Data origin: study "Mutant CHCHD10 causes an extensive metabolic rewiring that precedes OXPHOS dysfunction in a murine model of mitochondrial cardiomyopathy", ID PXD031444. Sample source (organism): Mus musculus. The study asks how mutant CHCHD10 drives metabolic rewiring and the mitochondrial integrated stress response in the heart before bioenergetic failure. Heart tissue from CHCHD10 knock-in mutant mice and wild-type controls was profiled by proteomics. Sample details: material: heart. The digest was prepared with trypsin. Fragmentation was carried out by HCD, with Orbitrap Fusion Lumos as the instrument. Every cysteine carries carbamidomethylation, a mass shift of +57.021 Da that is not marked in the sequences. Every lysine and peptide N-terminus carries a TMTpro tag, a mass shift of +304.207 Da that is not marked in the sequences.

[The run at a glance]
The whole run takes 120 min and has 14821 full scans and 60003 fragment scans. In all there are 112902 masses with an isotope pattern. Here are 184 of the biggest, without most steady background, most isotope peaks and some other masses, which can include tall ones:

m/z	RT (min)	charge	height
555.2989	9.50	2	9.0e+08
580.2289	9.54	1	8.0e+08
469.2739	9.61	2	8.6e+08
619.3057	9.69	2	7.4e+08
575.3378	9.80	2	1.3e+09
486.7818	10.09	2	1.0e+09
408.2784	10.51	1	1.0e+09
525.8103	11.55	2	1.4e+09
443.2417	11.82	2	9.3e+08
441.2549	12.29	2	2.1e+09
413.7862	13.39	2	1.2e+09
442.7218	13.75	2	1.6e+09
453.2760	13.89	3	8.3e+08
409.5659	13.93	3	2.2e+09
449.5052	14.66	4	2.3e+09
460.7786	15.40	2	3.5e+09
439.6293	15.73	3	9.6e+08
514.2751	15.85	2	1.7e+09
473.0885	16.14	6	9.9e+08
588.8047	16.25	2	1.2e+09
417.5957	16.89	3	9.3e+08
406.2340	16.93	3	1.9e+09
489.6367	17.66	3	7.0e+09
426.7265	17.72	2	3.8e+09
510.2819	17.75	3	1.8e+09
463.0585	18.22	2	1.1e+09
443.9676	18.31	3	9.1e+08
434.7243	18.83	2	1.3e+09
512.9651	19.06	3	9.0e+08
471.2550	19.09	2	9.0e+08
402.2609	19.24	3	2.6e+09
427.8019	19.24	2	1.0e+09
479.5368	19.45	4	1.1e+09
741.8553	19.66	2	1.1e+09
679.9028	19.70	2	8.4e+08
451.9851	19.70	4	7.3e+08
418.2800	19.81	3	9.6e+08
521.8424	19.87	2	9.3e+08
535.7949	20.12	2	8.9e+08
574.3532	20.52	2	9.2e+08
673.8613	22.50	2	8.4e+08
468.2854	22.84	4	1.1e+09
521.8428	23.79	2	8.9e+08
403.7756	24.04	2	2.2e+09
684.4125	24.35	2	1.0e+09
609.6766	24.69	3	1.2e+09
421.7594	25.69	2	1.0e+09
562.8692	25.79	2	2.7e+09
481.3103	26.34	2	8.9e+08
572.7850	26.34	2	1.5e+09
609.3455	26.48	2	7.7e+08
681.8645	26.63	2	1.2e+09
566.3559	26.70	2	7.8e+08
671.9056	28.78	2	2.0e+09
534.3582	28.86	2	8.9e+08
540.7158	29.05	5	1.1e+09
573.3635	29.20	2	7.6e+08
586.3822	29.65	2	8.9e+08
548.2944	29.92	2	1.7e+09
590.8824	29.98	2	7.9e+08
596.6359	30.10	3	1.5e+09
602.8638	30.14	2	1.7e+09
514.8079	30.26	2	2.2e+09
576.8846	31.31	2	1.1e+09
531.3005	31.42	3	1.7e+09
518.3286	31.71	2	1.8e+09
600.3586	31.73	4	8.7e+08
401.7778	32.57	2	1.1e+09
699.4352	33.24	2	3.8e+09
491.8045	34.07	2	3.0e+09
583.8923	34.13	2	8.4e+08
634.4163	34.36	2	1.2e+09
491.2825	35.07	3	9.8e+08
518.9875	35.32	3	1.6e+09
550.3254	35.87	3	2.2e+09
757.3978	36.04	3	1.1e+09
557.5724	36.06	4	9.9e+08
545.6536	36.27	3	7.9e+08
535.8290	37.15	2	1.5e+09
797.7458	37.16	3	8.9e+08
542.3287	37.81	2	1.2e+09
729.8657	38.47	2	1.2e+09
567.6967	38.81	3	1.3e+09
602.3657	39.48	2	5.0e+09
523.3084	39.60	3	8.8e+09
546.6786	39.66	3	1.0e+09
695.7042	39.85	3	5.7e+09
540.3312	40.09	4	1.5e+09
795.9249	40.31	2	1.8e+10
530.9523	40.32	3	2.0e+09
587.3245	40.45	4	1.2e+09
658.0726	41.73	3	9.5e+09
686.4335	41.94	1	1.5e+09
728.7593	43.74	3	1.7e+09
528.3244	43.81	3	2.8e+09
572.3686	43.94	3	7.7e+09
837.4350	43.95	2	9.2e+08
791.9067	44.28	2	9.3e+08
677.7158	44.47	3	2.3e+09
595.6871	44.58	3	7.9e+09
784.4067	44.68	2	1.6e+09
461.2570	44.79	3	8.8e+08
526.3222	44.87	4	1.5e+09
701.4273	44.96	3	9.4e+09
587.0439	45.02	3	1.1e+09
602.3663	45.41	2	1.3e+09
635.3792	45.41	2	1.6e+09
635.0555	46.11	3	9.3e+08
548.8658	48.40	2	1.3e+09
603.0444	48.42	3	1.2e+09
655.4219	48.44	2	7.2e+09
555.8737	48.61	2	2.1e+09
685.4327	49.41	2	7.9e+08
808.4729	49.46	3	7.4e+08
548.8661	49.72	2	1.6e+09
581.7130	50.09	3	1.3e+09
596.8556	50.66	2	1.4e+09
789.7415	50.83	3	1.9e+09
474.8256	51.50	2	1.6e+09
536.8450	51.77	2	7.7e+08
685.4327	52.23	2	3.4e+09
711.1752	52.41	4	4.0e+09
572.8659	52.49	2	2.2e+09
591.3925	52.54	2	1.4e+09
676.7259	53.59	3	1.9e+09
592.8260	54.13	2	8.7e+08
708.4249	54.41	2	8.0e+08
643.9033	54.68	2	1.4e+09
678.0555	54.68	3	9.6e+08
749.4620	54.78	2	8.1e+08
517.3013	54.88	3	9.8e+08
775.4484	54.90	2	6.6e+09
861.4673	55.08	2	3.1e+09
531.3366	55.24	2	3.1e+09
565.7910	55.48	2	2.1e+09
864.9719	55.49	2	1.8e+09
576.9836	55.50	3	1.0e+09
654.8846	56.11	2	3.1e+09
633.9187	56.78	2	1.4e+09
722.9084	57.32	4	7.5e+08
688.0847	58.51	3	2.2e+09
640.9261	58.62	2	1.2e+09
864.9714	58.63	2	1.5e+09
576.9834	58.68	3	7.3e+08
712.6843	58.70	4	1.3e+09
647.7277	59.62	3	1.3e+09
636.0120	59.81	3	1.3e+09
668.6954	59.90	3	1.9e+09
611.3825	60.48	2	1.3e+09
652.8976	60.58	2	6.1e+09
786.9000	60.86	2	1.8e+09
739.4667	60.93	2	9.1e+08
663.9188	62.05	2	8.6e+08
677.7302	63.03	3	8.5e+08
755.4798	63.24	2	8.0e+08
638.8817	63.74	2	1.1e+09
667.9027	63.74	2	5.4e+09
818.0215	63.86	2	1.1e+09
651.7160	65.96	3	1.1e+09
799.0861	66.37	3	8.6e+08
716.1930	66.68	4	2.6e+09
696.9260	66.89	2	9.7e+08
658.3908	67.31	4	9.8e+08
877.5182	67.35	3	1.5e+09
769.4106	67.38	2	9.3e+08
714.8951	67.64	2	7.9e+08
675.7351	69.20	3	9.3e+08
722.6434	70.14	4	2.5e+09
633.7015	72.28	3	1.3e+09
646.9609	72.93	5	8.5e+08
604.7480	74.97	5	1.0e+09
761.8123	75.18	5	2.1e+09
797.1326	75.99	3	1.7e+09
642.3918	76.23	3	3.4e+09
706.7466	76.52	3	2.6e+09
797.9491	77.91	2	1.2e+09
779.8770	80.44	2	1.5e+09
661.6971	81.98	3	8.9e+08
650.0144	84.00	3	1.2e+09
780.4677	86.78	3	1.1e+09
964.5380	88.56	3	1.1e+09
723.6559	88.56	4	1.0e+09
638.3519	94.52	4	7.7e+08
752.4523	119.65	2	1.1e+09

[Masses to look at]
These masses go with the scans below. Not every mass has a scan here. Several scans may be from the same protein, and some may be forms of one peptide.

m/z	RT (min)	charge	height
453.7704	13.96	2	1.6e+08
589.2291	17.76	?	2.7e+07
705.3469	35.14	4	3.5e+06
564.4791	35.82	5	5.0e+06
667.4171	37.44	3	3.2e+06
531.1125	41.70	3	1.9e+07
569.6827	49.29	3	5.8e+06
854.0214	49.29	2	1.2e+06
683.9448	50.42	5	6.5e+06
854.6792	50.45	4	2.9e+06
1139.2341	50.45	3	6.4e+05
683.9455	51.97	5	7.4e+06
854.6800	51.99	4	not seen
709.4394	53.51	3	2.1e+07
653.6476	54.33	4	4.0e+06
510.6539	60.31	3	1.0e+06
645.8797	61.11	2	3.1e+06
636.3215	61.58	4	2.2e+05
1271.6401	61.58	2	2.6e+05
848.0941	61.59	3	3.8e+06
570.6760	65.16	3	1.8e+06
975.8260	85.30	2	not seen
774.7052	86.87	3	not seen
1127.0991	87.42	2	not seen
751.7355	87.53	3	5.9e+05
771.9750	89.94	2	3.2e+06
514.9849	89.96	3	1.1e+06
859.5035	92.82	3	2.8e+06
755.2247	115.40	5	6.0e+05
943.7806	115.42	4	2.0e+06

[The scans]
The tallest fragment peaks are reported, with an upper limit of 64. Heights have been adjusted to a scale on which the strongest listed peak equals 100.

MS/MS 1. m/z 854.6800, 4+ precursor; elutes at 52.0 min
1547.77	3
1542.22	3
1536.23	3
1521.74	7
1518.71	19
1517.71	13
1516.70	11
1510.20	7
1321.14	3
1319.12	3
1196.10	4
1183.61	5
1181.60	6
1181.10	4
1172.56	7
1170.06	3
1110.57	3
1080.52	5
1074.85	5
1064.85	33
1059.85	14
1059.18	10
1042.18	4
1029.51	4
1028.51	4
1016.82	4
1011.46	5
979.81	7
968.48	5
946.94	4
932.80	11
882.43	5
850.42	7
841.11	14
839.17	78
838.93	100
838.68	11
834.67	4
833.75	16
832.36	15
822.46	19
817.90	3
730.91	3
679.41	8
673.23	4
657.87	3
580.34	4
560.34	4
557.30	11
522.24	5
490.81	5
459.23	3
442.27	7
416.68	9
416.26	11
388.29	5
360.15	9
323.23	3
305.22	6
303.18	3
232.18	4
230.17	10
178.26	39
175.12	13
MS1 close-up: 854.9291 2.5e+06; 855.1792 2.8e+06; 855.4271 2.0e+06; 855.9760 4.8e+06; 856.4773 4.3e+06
Annotated peaks: 175.12 is y(1), 303.18 is y(2), 305.22 is cleaved tag, 416.26 is y(3), 416.68 is b(4)²⁺, 442.27 is b(1), 557.30 is b(2), 817.90 is b(10)²⁺, 832.36 is b(4), 882.43 is b(11)²⁺, 946.94 is b(12)²⁺, 1011.46 is b(13)²⁺, 1547.77 is b(20)-NH3²⁺
Top candidate: HDCDLLREQYEEEQESKAELQR via the M+2 peak
Estimated confidence: probable, 90%
Close rivals: n/a
From: Myosin-2 (Myh2, G3UW82)

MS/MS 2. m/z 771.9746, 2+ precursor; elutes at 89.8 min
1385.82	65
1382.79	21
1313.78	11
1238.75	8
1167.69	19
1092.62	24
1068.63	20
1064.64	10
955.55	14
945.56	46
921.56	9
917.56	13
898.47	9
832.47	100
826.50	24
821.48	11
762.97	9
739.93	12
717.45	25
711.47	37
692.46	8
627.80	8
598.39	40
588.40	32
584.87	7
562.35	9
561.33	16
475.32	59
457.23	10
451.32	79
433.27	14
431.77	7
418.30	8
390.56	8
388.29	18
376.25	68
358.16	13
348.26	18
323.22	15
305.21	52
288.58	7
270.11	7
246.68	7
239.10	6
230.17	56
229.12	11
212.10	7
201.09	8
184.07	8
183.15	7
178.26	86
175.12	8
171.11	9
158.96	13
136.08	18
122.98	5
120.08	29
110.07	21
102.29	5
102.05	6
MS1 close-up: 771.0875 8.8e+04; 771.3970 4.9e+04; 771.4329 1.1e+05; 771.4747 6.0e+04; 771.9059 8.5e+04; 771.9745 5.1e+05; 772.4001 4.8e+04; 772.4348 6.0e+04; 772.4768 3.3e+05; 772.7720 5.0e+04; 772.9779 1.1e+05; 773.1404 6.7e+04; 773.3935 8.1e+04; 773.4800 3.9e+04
Annotated peaks: 102.05 is E immonium, 120.08 is F immonium, 229.12 is int DI, 305.21 is cleaved tag, 348.26 is a(1), 358.16 is int LED, 376.25 is b(1), 451.32 is y(1), 457.23 is int VLED, 475.32 is b(2), 588.40 is b(3), 598.39 is y(2), 711.47 is y(3), 717.45 is b(4), 762.97 is precursor-H2O²⁺, 826.50 is y(4), 832.47 is b(5), 917.56 is a(6), 945.56 is b(6), 955.55 is y(5), 1064.64 is a(7), 1068.63 is y(6), 1092.62 is b(7), 1167.69 is y(7)
Top candidate: AVLEDIFK
Estimated confidence: secure, 99%
Close rivals: n/a
From: Peptidyl-prolyl cis-trans isomerase FKBP7 (Fkbp7, O54998)

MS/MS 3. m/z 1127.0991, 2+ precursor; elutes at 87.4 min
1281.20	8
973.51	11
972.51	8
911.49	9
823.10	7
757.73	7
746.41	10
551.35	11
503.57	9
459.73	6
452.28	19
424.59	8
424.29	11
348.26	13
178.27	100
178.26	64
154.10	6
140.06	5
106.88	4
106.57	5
Annotated peaks: 424.29 is a(1), 452.28 is b(1), 551.35 is b(2), 746.41 is y(8), 911.49 is b(5), 972.51 is y(10)
Top candidate: FVSCLLEQPEVSVTGAGR
Estimated confidence: probable, 90%
Close rivals: n/a
From: Rab3 GTPase-activating protein catalytic subunit (Rab3gap1, Q80UJ7)

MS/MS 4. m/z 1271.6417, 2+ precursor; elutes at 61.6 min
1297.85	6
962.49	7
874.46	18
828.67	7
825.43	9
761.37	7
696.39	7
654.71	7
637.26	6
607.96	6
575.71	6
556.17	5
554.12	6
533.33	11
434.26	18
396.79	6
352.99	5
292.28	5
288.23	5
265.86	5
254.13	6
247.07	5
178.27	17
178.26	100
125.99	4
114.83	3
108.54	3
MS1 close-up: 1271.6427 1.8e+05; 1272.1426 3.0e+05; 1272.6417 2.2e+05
Annotated peaks: 434.26 is b(1), 533.33 is b(2), 696.39 is b(3), 761.37 is y(7), 825.43 is b(4), 874.46 is y(8), 962.49 is b(5)
Top candidate: EVYEHVYETVDISSSPEVR
Estimated confidence: probable, 90%
Close rivals: n/a
From: Protein lin-7 homolog C (Lin7c, O88952)

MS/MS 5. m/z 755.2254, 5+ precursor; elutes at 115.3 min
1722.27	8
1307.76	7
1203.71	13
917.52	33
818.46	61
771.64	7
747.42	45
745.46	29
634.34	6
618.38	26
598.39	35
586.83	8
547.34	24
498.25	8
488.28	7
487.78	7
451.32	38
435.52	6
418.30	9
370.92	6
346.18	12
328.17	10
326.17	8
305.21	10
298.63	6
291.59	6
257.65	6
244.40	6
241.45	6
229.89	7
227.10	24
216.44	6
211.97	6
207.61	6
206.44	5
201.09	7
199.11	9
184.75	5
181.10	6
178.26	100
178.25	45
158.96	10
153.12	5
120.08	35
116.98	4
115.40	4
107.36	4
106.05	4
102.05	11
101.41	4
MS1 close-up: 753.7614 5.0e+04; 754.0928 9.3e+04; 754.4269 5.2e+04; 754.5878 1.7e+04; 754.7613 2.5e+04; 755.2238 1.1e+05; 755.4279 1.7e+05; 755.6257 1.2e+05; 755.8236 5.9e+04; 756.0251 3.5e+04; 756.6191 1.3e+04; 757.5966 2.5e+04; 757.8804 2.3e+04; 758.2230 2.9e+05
Annotated peaks: 102.05 is E immonium, 120.08 is F immonium, 181.10 is int PT-H2O, 199.11 is int PT, 201.09 is int EA, 227.10 is int PE, 305.21 is cleaved tag, 326.17 is int VPE, 328.17 is int PTF-H2O, 346.18 is int PTF, 418.30 is b(1), 451.32 is y(1), 547.34 is b(2), 598.39 is y(2), 618.38 is b(3), 745.46 is y(3), 747.42 is b(4), 818.46 is b(5), 917.52 is b(6), 1203.71 is y(7)
Top candidate: LEAEAVPEVSEKYEISSVPTFLFFK
Estimated confidence: probable, 90%
Close rivals: n/a
From: Glutaredoxin-3 (Glrx3, Q9CQM9)

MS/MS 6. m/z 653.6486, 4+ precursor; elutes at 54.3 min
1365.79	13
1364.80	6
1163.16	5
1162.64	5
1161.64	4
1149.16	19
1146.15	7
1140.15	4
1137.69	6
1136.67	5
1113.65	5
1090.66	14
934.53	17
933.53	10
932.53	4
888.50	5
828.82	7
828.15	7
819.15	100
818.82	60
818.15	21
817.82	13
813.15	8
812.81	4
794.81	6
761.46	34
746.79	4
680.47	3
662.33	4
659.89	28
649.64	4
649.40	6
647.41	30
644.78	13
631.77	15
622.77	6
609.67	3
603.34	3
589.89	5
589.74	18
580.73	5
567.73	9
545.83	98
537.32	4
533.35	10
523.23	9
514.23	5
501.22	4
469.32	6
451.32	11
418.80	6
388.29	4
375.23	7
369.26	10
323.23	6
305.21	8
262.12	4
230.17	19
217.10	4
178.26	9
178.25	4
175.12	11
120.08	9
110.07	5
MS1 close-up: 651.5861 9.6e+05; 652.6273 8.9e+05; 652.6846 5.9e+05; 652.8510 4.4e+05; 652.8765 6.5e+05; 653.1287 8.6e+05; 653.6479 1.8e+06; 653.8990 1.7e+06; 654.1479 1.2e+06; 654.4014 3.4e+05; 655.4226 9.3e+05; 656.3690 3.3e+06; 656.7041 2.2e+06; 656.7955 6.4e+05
Annotated peaks: 175.12 is y(1), 305.21 is cleaved tag, 369.26 is b(1)²⁺, 375.23 is y(3), 418.80 is b(2)²⁺, 469.32 is b(3)²⁺, 533.35 is b(4)²⁺, 537.32 is y(7)-NH3²⁺, 545.83 is y(7)²⁺, 589.89 is b(5)²⁺, 603.34 is y(8)²⁺, 647.41 is b(6)²⁺, 649.40 is precursor-NH3⁴⁺, 649.64 is precursor-NH3⁴⁺ 13C, 659.89 is y(9)²⁺, 761.46 is b(8)²⁺, 888.50 is y(13)²⁺, 1090.66 is y(7)
Top candidate: KVTQLDLDGPKELSR
Estimated confidence: secure, 99%
Close rivals: n/a
From: 28 kDa heat- and acid-stable phosphoprotein (Pdap1, Q3UHX2)

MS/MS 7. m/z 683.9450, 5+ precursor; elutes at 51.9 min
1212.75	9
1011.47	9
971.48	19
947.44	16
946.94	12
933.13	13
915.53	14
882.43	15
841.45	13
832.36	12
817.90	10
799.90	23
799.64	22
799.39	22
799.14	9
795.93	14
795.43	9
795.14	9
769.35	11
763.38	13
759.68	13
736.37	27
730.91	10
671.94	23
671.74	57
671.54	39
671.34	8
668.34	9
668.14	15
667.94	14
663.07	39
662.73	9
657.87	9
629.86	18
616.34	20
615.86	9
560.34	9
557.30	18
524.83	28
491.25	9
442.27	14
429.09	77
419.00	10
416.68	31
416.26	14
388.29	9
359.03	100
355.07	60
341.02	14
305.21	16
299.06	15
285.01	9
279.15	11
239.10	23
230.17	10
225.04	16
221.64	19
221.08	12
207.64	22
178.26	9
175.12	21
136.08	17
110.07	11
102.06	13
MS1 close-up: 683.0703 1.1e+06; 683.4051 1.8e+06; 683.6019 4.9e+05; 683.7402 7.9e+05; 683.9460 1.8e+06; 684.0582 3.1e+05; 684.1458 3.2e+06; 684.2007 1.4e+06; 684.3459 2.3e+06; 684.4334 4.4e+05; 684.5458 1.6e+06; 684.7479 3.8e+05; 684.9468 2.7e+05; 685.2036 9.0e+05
Annotated peaks: 102.06 is E immonium, 110.07 is H immonium, 136.08 is Y immonium, 175.12 is y(1), 221.64 is b(1)²⁺, 279.15 is b(2)²⁺, 305.21 is cleaved tag, 416.26 is y(3), 416.68 is b(4)²⁺, 442.27 is b(1), 491.25 is b(9)³⁺, 524.83 is y(6)²⁺, 557.30 is b(2), 616.34 is y(5), 736.37 is b(9)²⁺, 817.90 is b(10)²⁺, 832.36 is b(4), 882.43 is b(11)²⁺, 946.94 is b(12)²⁺, 947.44 is b(12)²⁺ 13C, 1011.47 is b(13)²⁺
Top candidate: HDCDLLREQYEEEQESKAELQR via the M+2 peak
Estimated confidence: probable, 95%
Close rivals: n/a
From: Myosin-2 (Myh2, G3UW82)

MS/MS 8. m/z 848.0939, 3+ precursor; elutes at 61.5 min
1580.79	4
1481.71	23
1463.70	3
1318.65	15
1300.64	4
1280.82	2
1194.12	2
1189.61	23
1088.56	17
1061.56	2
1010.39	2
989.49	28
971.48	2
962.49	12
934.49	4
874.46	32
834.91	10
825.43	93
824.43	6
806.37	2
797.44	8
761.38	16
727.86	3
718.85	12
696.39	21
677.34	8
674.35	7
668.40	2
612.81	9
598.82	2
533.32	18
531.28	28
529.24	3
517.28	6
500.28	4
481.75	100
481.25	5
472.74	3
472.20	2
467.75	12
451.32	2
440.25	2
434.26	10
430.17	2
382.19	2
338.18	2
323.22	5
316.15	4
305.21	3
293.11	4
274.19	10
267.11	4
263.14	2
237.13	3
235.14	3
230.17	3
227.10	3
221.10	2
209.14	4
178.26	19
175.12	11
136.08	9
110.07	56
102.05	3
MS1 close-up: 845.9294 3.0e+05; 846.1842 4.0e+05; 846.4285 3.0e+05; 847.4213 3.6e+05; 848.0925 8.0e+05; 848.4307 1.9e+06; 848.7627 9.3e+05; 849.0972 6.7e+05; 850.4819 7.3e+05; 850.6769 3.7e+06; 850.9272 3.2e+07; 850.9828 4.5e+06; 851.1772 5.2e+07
The same neutral mass as scan 4, at another charge and at about the same time. Shared peaks include that scan's b(1), b(2), b(3), b(4), b(5), y(7) and y(8).
Annotated peaks: 102.05 is E immonium, 110.07 is H immonium, 136.08 is Y immonium, 175.12 is y(1), 209.14 is int HV-CO, 227.10 is int PE, 235.14 is int VY-CO, 237.13 is int HV, 263.14 is int VY, 267.11 is int EH, 274.19 is y(2), 293.11 is int YE, 305.21 is cleaved tag, 316.15 is int TVD, 430.17 is int YEH, 434.26 is b(1), 472.74 is b(5)-H2O²⁺, 481.75 is b(5)²⁺, 500.28 is y(4), 529.24 is int VYEH, 531.28 is b(6)²⁺, 533.32 is b(2), 612.81 is b(7)²⁺, 668.40 is a(3), 674.35 is y(6), 677.34 is b(8)²⁺, 696.39 is b(3), 718.85 is b(9)-H2O²⁺, 727.86 is b(9)²⁺, 761.38 is y(7), 797.44 is a(4), 825.43 is b(4), 834.91 is b(11)²⁺, 874.46 is y(8), 934.49 is a(5), 962.49 is b(5), 971.48 is y(9)-H2O, 989.49 is y(9), 1061.56 is b(6), 1088.56 is y(10), 1189.61 is y(11), 1300.64 is y(12)-H2O, 1318.65 is y(12), 1463.70 is y(13)-H2O, 1481.71 is y(13), 1580.79 is y(14)
Top candidate: EVYEHVYETVDISSSPEVR
Estimated confidence: secure, 99%
Close rivals: n/a
From: Protein lin-7 homolog C (Lin7c, O88952)

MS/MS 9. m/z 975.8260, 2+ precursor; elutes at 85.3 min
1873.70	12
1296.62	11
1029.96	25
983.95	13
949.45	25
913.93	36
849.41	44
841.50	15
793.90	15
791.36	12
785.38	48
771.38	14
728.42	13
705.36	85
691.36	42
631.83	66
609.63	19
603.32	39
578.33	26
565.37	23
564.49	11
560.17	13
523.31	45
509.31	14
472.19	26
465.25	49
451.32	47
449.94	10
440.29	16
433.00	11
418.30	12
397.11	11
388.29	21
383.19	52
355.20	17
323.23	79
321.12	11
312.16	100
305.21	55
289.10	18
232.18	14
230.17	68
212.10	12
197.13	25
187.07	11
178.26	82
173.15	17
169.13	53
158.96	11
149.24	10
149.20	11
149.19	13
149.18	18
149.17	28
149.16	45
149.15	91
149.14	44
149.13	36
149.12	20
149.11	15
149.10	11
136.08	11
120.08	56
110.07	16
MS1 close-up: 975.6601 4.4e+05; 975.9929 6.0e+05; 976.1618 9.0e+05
Annotated peaks: -
Top candidate: unassigned

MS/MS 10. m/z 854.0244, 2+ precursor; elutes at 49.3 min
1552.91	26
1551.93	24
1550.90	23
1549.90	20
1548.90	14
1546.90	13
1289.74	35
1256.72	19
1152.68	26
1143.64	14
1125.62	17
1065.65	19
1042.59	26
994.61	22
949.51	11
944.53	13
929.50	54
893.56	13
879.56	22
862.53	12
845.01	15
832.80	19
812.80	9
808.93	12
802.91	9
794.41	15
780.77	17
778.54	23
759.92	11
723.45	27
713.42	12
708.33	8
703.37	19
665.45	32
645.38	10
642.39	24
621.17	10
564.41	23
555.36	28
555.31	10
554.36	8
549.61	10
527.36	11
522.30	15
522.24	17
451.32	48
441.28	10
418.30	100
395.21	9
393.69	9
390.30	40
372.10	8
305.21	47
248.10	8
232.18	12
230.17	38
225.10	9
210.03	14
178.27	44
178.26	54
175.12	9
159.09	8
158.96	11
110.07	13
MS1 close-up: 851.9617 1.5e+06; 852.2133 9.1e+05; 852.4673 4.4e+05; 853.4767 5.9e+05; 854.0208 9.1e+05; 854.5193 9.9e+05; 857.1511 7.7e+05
Annotated peaks: 110.07 is H immonium, 225.10 is int HS, 305.21 is cleaved tag, 390.30 is a(1), 418.30 is b(1), 451.32 is y(1), 527.36 is a(2), 555.36 is b(2), 564.41 is y(2), 642.39 is b(3), 665.45 is y(3), 713.42 is b(4), 778.54 is y(4), 845.01 is precursor-H2O²⁺, 893.56 is y(5), 929.50 is b(6), 994.61 is y(6), 1042.59 is b(7), 1065.65 is y(7), 1125.62 is b(8)-H2O, 1143.64 is b(8), 1152.68 is y(8), 1256.72 is b(9), 1289.74 is y(9)
Top candidate: IHSATDLTLK
Estimated confidence: secure, 99%
Close rivals: n/a
From: Heat shock 70 kDa protein 12B (Hspa12b, Q9CZJ2)

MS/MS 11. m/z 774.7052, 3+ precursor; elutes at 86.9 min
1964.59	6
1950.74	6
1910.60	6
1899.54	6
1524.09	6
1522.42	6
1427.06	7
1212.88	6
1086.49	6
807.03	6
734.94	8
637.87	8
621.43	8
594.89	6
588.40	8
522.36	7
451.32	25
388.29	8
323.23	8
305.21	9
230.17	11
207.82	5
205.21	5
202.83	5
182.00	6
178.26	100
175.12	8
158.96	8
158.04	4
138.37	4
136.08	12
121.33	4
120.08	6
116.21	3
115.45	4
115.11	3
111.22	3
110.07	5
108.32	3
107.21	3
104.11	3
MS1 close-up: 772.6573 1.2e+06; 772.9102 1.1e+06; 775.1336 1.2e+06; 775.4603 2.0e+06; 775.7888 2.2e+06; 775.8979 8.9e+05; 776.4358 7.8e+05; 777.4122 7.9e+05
Annotated peaks: -
Top candidate: unidentified

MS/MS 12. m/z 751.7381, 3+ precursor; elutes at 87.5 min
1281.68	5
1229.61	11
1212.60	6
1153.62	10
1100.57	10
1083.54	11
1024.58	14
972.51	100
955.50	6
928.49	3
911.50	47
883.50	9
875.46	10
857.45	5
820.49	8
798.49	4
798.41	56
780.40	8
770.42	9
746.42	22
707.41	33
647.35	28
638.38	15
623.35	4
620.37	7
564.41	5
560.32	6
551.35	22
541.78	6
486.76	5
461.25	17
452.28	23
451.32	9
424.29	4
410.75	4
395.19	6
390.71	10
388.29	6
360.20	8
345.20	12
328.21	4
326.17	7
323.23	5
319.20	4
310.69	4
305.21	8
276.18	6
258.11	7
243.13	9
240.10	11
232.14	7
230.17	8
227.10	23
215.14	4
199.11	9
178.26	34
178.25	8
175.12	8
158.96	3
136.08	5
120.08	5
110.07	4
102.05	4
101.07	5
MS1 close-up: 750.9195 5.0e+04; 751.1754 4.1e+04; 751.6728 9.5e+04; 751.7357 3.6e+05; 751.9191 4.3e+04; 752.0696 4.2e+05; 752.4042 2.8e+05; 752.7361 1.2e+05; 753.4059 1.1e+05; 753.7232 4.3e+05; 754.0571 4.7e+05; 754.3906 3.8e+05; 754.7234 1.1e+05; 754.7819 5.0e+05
The same neutral mass as scan 3, in a different charge state and at about the same time. Recurring here: that scan's b(1), b(2), b(5), y(8) and y(10).
Annotated peaks: 101.07 is Q immonium, 102.05 is E immonium, 120.08 is F immonium, 175.12 is y(1), 199.11 is int PE-CO, 215.14 is int LE-CO, 227.10 is int PE, 232.14 is y(2), 240.10 is int EQ-H2O, 243.13 is int LE, 258.11 is int EQ, 305.21 is cleaved tag, 326.17 is int PEV, 360.20 is y(4), 424.29 is a(1), 452.28 is b(1), 461.25 is y(5), 486.76 is y(10)²⁺, 541.78 is y(11)-H2O²⁺, 551.35 is b(2), 560.32 is y(6), 620.37 is b(3)-H2O, 638.38 is b(3), 647.35 is y(7), 746.42 is y(8), 770.42 is a(4), 780.40 is b(4)-H2O, 798.41 is b(4), 857.45 is y(9)-H2O, 875.46 is y(9), 883.50 is a(5), 911.50 is b(5), 972.51 is y(10), 1024.58 is b(6), 1083.54 is y(11)-NH3, 1100.57 is y(11), 1153.62 is b(7), 1229.61 is y(12), 1281.68 is b(8)
Top candidate: FVSCLLEQPEVSVTGAGR
Estimated confidence: secure, 99%
Close rivals: n/a
From: Rab3 GTPase-activating protein catalytic subunit (Rab3gap1, Q80UJ7)

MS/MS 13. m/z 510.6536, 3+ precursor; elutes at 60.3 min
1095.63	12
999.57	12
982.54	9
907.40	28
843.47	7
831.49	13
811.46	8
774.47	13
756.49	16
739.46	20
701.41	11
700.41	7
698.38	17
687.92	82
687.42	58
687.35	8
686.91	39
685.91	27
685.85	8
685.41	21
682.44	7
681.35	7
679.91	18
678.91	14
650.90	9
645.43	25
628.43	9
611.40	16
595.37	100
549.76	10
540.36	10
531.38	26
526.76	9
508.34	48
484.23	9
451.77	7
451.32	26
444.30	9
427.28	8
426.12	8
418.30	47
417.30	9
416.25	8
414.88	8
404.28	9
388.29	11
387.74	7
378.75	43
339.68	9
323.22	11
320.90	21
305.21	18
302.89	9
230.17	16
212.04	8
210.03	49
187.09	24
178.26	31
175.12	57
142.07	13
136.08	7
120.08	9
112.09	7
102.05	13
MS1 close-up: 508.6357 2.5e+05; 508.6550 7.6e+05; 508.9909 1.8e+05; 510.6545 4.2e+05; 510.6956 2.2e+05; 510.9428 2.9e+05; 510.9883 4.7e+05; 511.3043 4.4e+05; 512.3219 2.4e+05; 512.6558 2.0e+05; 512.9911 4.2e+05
Annotated peaks: 102.05 is E immonium, 112.09 is R-NH3 immonium, 175.12 is y(1), 305.21 is cleaved tag, 378.75 is y(7)²⁺, 418.30 is b(1), 427.28 is y(3)-NH3, 444.30 is y(3), 531.38 is b(2), 540.36 is y(4)-NH3, 611.40 is y(5)-NH3, 628.43 is y(5), 645.43 is b(3), 682.44 is y(6)-NH3, 739.46 is y(7)-NH3, 756.49 is y(7), 774.47 is b(4), 831.49 is b(5), 982.54 is y(9)-NH3, 999.57 is y(9), 1095.63 is y(10)-NH3
Top candidate: IINEGAAILRR
Estimated confidence: secure, 99%
Close rivals: n/a
From: Serine/threonine-protein phosphatase 2B catalytic subunit beta isoform (Ppp3cb, P48453)

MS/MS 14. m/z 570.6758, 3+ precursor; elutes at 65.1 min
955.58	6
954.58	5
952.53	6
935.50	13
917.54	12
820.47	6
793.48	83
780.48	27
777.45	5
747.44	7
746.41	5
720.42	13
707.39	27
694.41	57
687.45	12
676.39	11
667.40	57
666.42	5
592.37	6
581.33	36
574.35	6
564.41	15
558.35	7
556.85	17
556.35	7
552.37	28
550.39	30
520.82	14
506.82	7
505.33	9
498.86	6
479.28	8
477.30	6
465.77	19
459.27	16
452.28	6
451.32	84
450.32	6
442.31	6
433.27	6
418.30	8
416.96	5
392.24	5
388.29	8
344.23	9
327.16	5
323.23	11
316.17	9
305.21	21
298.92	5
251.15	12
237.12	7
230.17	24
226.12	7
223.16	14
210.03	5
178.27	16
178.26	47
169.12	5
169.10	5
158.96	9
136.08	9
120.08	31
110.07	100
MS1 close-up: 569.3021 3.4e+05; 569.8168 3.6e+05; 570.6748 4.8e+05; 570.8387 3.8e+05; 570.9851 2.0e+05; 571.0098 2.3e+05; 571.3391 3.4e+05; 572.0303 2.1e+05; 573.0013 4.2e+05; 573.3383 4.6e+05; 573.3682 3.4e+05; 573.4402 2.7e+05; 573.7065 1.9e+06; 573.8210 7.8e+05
Annotated peaks: 110.07 is H immonium, 120.08 is F immonium, 223.16 is int HI-CO, 251.15 is int HI, 305.21 is cleaved tag, 451.32 is y(1), 452.28 is b(1), 459.27 is y(5)²⁺, 465.77 is b(5)²⁺, 552.37 is y(2), 581.33 is b(2), 666.42 is a(3), 667.40 is y(3), 676.39 is b(3)-H2O, 694.41 is b(3), 780.48 is y(4), 793.48 is b(4), 917.54 is y(5)
Top candidate: FELVHIDTK
Estimated confidence: secure, 99%
Close rivals: n/a
From: Disheveled-associated activator of morphogenesis 1 (Daam1, Q8BPM0)

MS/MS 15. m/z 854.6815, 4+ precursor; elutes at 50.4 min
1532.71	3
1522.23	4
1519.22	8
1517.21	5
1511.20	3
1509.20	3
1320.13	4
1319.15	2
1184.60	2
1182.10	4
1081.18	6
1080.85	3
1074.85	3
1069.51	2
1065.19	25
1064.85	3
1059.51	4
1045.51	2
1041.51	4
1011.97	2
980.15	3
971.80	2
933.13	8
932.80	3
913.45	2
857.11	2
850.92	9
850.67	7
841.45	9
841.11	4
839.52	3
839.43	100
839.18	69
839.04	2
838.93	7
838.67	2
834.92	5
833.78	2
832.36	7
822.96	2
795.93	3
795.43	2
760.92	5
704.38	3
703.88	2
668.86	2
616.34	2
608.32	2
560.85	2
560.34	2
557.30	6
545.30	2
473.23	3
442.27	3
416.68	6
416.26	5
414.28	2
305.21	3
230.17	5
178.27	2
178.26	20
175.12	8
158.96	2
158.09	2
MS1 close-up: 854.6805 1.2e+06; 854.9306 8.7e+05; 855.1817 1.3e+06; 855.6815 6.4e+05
Annotated peaks: 158.09 is y(1)-NH3, 175.12 is y(1), 305.21 is cleaved tag, 414.28 is a(1), 416.26 is y(3), 416.68 is b(4)²⁺, 442.27 is b(1), 473.23 is b(5)²⁺, 545.30 is y(4), 557.30 is b(2), 616.34 is y(5), 832.36 is b(4)
Top candidate: HDCDLLREQYEEEQESKAELQR via the M+2 peak
Estimated confidence: probable, 90%
Close rivals: n/a
From: Myosin-2 (Myh2, G3UW82)

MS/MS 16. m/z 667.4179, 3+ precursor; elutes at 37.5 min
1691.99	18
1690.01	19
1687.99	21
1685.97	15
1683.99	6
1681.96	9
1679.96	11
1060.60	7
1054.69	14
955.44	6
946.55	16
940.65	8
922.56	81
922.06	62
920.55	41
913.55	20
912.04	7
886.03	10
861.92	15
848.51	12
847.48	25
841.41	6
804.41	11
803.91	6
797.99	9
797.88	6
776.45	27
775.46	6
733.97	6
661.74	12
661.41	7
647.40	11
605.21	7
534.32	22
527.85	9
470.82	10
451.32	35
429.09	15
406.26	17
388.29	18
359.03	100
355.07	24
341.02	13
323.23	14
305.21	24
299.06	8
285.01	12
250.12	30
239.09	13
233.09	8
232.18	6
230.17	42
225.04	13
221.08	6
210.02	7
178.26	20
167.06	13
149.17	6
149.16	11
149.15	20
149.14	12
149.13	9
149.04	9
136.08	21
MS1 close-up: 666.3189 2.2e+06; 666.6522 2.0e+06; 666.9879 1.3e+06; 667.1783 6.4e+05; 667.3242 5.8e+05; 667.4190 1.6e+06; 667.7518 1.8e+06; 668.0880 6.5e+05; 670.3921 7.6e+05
Annotated peaks: 305.21 is cleaved tag, 406.26 is b(1), 451.32 is y(1), 470.82 is y(3)²⁺, 527.85 is y(4)²⁺, 534.32 is b(2), 647.40 is b(3), 661.41 is precursor-H2O³⁺, 661.74 is precursor-NH3³⁺, 733.97 is y(8)²⁺, 775.46 is b(9)²⁺, 776.45 is b(4), 797.99 is y(9)²⁺, 847.48 is b(5), 940.65 is y(3), 946.55 is b(6), 1054.69 is y(4), 1060.60 is b(7)
Top candidate: TQLEAVNGKK
Estimated confidence: secure, 99%
Close rivals: n/a
From: Heat shock 70 kDa protein 12B (Hspa12b, Q9CZJ2)

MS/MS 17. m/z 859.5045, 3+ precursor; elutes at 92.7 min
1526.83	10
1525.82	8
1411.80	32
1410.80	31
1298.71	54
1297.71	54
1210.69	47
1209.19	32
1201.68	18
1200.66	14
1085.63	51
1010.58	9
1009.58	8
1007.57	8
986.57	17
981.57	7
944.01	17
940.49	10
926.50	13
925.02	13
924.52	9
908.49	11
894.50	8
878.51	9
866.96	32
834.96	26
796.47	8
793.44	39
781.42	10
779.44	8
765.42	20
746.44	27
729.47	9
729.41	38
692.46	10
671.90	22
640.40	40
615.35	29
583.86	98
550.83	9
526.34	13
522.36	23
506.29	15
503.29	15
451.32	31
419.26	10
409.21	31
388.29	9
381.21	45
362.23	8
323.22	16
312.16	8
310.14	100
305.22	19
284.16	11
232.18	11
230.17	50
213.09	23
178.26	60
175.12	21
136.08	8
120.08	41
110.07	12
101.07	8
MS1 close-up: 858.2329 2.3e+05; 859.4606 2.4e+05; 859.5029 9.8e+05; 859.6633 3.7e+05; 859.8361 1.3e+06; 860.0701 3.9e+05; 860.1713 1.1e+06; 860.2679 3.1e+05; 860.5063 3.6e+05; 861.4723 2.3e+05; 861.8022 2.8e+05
Annotated peaks: 101.07 is Q immonium, 175.12 is y(1), 305.22 is cleaved tag, 312.16 is int PDV, 419.26 is b(1), 503.29 is y(4), 506.29 is b(2), 526.34 is b(4)²⁺, 583.86 is b(5)²⁺, 640.40 is b(6)²⁺, 729.47 is y(6), 746.44 is b(8)²⁺, 924.52 is b(11)²⁺, 925.02 is b(11)²⁺ 13C, 986.57 is y(8), 1085.63 is y(9), 1200.66 is y(10), 1297.71 is y(11), 1298.71 is y(11) 13C, 1410.80 is y(12), 1411.80 is y(12) 13C, 1525.82 is y(13), 1526.83 is y(13) 13C
Top candidate: NSLKDLPDVQELITQVR
Estimated confidence: secure, 99%
Close rivals: n/a
From: Signal recognition particle subunit SRP68 (Srp68, Q8BMA6)

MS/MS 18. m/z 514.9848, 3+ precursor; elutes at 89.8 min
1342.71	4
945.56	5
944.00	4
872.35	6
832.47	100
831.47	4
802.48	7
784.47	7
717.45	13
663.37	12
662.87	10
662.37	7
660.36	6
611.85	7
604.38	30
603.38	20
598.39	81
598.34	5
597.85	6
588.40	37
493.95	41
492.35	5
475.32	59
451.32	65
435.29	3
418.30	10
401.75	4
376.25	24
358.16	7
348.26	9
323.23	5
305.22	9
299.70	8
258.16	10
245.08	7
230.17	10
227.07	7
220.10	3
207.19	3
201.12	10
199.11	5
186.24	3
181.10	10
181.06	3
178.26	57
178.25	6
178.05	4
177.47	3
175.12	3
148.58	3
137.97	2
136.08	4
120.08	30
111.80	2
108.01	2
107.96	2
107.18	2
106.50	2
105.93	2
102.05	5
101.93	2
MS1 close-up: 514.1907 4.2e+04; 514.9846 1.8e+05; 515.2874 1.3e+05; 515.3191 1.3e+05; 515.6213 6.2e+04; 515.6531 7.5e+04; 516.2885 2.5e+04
Same neutral mass as scan 2, at another charge and at about the same time. Shared peaks include that scan's b(1), b(2), b(3), b(4), b(5), b(6), y(1) and y(2).
Annotated peaks: 102.05 is E immonium, 120.08 is F immonium, 227.07 is int ED-H2O, 245.08 is int ED, 299.70 is y(2)²⁺, 305.22 is cleaved tag, 348.26 is a(1), 358.16 is int LED, 376.25 is b(1), 451.32 is y(1), 475.32 is b(2), 588.40 is b(3), 598.39 is y(2), 717.45 is b(4), 832.47 is b(5), 945.56 is b(6)
Top candidate: AVLEDIFK
Estimated confidence: secure, 99%
Close rivals: n/a
From: Peptidyl-prolyl cis-trans isomerase FKBP7 (Fkbp7, O54998)

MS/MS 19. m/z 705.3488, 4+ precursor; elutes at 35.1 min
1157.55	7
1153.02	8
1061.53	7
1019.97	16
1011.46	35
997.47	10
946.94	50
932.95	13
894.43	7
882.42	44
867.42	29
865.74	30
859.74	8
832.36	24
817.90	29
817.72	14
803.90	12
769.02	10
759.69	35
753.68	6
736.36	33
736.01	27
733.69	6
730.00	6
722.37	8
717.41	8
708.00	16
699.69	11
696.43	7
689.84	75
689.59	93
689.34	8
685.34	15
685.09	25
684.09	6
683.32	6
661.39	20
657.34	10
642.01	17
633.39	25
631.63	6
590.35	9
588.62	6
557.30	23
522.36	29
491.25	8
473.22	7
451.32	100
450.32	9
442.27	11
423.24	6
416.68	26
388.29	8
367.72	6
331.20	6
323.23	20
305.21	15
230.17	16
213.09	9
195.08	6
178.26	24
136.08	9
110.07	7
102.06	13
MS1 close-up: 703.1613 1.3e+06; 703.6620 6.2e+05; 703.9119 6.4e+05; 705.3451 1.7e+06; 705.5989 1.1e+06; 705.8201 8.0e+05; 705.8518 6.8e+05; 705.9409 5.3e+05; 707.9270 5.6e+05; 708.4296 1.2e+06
Annotated peaks: 102.06 is E immonium, 110.07 is H immonium, 136.08 is Y immonium, 305.21 is cleaved tag, 416.68 is b(4)²⁺, 442.27 is b(1), 451.32 is y(1), 473.22 is b(5)²⁺, 491.25 is b(9)³⁺, 557.30 is b(2), 588.62 is b(11)³⁺, 631.63 is b(12)³⁺, 689.34 is a(3), 736.36 is b(9)²⁺, 817.90 is b(10)²⁺, 832.36 is b(4), 882.42 is b(11)²⁺, 946.94 is b(12)²⁺, 1011.46 is b(13)²⁺
Top candidate: HDCDLLREQYEEEQESK via the M+2 peak
Estimated confidence: secure, 98%
Close rivals: n/a
From: Myosin-2 (Myh2, G3UW82)

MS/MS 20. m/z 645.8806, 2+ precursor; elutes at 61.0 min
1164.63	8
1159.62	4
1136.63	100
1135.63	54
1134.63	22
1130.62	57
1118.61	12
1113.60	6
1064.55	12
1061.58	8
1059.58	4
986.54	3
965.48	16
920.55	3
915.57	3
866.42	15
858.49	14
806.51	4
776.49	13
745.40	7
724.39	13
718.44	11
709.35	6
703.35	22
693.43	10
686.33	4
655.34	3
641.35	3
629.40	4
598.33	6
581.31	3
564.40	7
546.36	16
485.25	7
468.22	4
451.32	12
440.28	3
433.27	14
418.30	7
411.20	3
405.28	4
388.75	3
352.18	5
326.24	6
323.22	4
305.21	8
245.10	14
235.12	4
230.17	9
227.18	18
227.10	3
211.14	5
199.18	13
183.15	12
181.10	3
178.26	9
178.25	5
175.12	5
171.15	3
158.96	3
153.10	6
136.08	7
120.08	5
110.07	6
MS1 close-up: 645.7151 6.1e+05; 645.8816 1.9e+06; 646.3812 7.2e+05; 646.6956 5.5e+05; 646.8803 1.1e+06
Annotated peaks: 120.08 is F immonium, 136.08 is Y immonium, 175.12 is y(1), 305.21 is cleaved tag, 405.28 is a(2), 433.27 is b(2), 468.22 is y(3)-NH3, 485.25 is y(3), 546.36 is b(3), 581.31 is y(4)-NH3, 598.33 is y(4), 693.43 is b(4), 745.40 is y(5), 806.51 is b(5), 858.49 is y(6)
Top candidate: AGLFIYFR
Estimated confidence: secure, 99%
Close rivals: n/a
From: H-2 class II histocompatibility antigen, I-A beta chain (H2-Eb1, P18468) (or a close relative)

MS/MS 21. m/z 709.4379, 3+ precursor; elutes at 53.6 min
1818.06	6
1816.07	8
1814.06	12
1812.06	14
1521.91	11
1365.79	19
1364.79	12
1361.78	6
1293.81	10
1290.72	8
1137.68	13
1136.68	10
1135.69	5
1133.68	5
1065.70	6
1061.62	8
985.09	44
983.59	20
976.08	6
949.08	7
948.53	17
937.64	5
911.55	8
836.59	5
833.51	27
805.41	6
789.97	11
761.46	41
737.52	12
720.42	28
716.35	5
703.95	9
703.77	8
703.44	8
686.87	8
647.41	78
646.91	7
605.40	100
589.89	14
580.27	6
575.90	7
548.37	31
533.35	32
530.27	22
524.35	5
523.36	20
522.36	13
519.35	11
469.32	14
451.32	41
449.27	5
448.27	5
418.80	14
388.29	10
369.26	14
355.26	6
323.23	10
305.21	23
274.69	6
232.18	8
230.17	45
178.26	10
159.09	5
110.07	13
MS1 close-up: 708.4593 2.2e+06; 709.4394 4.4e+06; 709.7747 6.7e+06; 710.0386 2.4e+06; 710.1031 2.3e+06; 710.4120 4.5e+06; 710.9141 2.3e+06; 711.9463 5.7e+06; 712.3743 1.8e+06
Against scan 6, this peptide measures about 485.27 Da lighter. Shared peaks include scan 6's b(1)²⁺, b(2)²⁺, b(3)²⁺, b(4)²⁺, b(5)²⁺, b(6)²⁺ and b(8)²⁺. Moved by the same mass: scan 6's y(7) to 605.40 (y(3) here).
Annotated peaks: 274.69 is y(2)²⁺, 305.21 is cleaved tag, 369.26 is b(1)²⁺, 418.80 is b(2)²⁺, 451.32 is y(1), 469.32 is b(3)²⁺, 524.35 is b(4)-H2O²⁺, 533.35 is b(4)²⁺, 548.37 is y(2), 589.89 is b(5)²⁺, 605.40 is y(3), 647.41 is b(6)²⁺, 703.44 is precursor-H2O³⁺, 703.77 is precursor-NH3³⁺, 703.95 is b(7)²⁺, 720.42 is y(4), 737.52 is b(1), 761.46 is b(8)²⁺, 789.97 is b(9)²⁺, 833.51 is y(5), 836.59 is b(2), 937.64 is b(3), 948.53 is y(6), 1061.62 is y(7), 1065.70 is b(4), 1290.72 is y(9), 1293.81 is b(6), 1521.91 is b(8)
Top candidate: KVTQLDLDGPK
Estimated confidence: secure, 99%
Close rivals: n/a
From: 28 kDa heat- and acid-stable phosphoprotein (Pdap1, Q3UHX2)

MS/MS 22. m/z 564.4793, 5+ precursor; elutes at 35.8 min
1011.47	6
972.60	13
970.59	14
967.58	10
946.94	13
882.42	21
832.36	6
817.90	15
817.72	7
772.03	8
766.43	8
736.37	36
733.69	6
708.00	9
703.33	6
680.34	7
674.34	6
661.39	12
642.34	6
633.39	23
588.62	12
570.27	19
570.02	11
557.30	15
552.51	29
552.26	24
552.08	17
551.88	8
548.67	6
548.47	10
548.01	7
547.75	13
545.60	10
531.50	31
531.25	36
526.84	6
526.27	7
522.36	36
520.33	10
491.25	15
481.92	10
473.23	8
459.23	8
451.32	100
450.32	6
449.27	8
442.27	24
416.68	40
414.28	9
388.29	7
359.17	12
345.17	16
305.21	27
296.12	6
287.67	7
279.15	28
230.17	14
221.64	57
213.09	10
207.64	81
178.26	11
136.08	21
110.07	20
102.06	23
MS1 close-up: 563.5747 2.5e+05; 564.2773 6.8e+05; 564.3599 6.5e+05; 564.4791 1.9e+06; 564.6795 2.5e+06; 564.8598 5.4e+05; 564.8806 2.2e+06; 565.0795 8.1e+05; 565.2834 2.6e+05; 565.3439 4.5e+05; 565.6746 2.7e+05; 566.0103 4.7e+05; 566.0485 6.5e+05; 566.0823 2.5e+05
Annotated peaks: 102.06 is E immonium, 110.07 is H immonium, 136.08 is Y immonium, 221.64 is b(1)²⁺, 279.15 is b(2)²⁺, 305.21 is cleaved tag, 359.17 is b(3)²⁺, 414.28 is a(1), 416.68 is b(4)²⁺, 442.27 is b(1), 451.32 is y(1), 473.23 is b(5)²⁺, 491.25 is b(9)³⁺, 545.60 is b(10)³⁺, 557.30 is b(2), 588.62 is b(11)³⁺, 736.37 is b(9)²⁺, 817.90 is b(10)²⁺, 832.36 is b(4), 882.42 is b(11)²⁺, 946.94 is b(12)²⁺, 1011.47 is b(13)²⁺
Top candidate: HDCDLLREQYEEEQESK via the M+2 peak
Estimated confidence: probable, 90%
Close rivals: HDCDLLREQYEEEQ[+0.9840]ESK via the M+1 peak [outside chance, 10%]
From: Myosin-2 (Myh2, G3UW82)

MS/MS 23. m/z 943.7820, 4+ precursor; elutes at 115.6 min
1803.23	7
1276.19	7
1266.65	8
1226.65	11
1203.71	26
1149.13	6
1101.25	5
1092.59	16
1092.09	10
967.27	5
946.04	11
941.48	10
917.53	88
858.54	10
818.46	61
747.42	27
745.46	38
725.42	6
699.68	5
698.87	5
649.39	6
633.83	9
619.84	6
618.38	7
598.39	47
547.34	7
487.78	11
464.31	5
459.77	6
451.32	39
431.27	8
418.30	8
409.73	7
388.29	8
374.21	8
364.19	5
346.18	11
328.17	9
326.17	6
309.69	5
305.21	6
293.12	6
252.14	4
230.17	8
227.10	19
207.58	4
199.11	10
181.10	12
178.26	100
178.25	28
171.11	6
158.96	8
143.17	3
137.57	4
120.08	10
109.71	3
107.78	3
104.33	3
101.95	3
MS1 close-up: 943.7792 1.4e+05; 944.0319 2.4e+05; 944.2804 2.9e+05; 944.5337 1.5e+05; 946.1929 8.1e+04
Same neutral mass as scan 5, at another charge and at about the same time. Recurring here: scan 5's b(3), b(4), b(5), b(6), y(1), y(2), y(3) and y(7).
Annotated peaks: 120.08 is F immonium, 171.11 is int AV, 181.10 is int PT-H2O, 199.11 is int PT, 227.10 is int PE, 293.12 is int YE, 305.21 is cleaved tag, 326.17 is int VPE, 328.17 is int PTF-H2O, 346.18 is int PTF, 418.30 is b(1), 451.32 is y(1), 547.34 is b(2), 598.39 is y(2), 618.38 is b(3), 649.39 is int SEK, 725.42 is int EKY, 745.46 is y(3), 747.42 is b(4), 818.46 is b(5), 858.54 is y(4), 917.53 is b(6), 946.04 is b(12)²⁺, 1092.09 is b(14)²⁺, 1092.59 is b(14)²⁺ 13C, 1203.71 is y(7), 1226.65 is b(17)-H2O²⁺, 1276.19 is b(18)-H2O²⁺
Top candidate: LEAEAVPEVSEKYEISSVPTFLFFK
Estimated confidence: secure, 99%
Close rivals: n/a
From: Glutaredoxin-3 (Glrx3, Q9CQM9)

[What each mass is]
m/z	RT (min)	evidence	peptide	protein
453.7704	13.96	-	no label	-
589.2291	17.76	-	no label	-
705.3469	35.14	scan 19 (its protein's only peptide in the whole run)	HDCDLLREQYEEEQESK via the M+2 peak	Myh2 (rests on one peptide)
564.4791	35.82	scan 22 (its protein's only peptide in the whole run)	HDCDLLREQYEEEQESK via the M+2 peak	Myh2 (rests on one peptide)
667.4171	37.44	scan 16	TQLEAVNGKK	Hspa12b
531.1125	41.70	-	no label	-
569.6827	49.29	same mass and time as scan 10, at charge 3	IHSATDLTLK	Hspa12b
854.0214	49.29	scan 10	IHSATDLTLK	Hspa12b
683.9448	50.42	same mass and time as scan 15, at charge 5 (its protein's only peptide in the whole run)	HDCDLLREQYEEEQESKAELQR via the M+2 peak	Myh2 (rests on one peptide)
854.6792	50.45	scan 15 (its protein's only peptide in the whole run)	HDCDLLREQYEEEQESKAELQR via the M+2 peak	Myh2 (rests on one peptide)
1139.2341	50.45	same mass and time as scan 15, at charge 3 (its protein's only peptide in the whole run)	HDCDLLREQYEEEQESKAELQR via the M+2 peak	Myh2 (rests on one peptide)
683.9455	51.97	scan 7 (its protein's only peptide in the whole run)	HDCDLLREQYEEEQESKAELQR via the M+2 peak	Myh2 (rests on one peptide)
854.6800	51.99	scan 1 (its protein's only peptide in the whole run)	HDCDLLREQYEEEQESKAELQR via the M+2 peak	Myh2 (rests on one peptide)
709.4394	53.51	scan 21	KVTQLDLDGPK	Pdap1
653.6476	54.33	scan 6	KVTQLDLDGPKELSR	Pdap1
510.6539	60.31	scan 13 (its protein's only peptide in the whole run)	IINEGAAILRR	Ppp3cb (rests on one peptide)
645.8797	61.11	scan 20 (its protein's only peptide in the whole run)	AGLFIYFR	H2-Eb1 (or a close relative) (rests on one peptide)
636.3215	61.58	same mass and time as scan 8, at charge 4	EVYEHVYETVDISSSPEVR	Lin7c
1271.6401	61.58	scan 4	EVYEHVYETVDISSSPEVR	Lin7c
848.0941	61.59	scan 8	EVYEHVYETVDISSSPEVR	Lin7c
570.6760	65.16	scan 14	FELVHIDTK	Daam1
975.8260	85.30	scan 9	no label	-
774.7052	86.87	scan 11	no label	-
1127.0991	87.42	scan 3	FVSCLLEQPEVSVTGAGR	Rab3gap1
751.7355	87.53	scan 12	FVSCLLEQPEVSVTGAGR	Rab3gap1
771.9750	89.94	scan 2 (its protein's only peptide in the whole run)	AVLEDIFK	Fkbp7 (rests on one peptide)
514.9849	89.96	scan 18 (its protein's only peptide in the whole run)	AVLEDIFK	Fkbp7 (rests on one peptide)
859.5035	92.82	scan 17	NSLKDLPDVQELITQVR	Srp68
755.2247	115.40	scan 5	LEAEAVPEVSEKYEISSVPTFLFFK	Glrx3
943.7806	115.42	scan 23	LEAEAVPEVSEKYEISSVPTFLFFK	Glrx3

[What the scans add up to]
- Scans 1, 7, 15, 19 and 22: 2 peptides of Myosin-2 (Myh2, G3UW82). These scans cover residues 1345-1366 of its 1942 residues.
- Scans 6 and 21: 2 peptides of 28 kDa heat- and acid-stable phosphoprotein (Pdap1, Q3UHX2). These scans cover residues 95-109 of its 181 residues.
- Scans 10 and 16: 2 peptides of Heat shock 70 kDa protein 12B (Hspa12b, Q9CZJ2). These scans cover residues 147-166 of its 685 residues.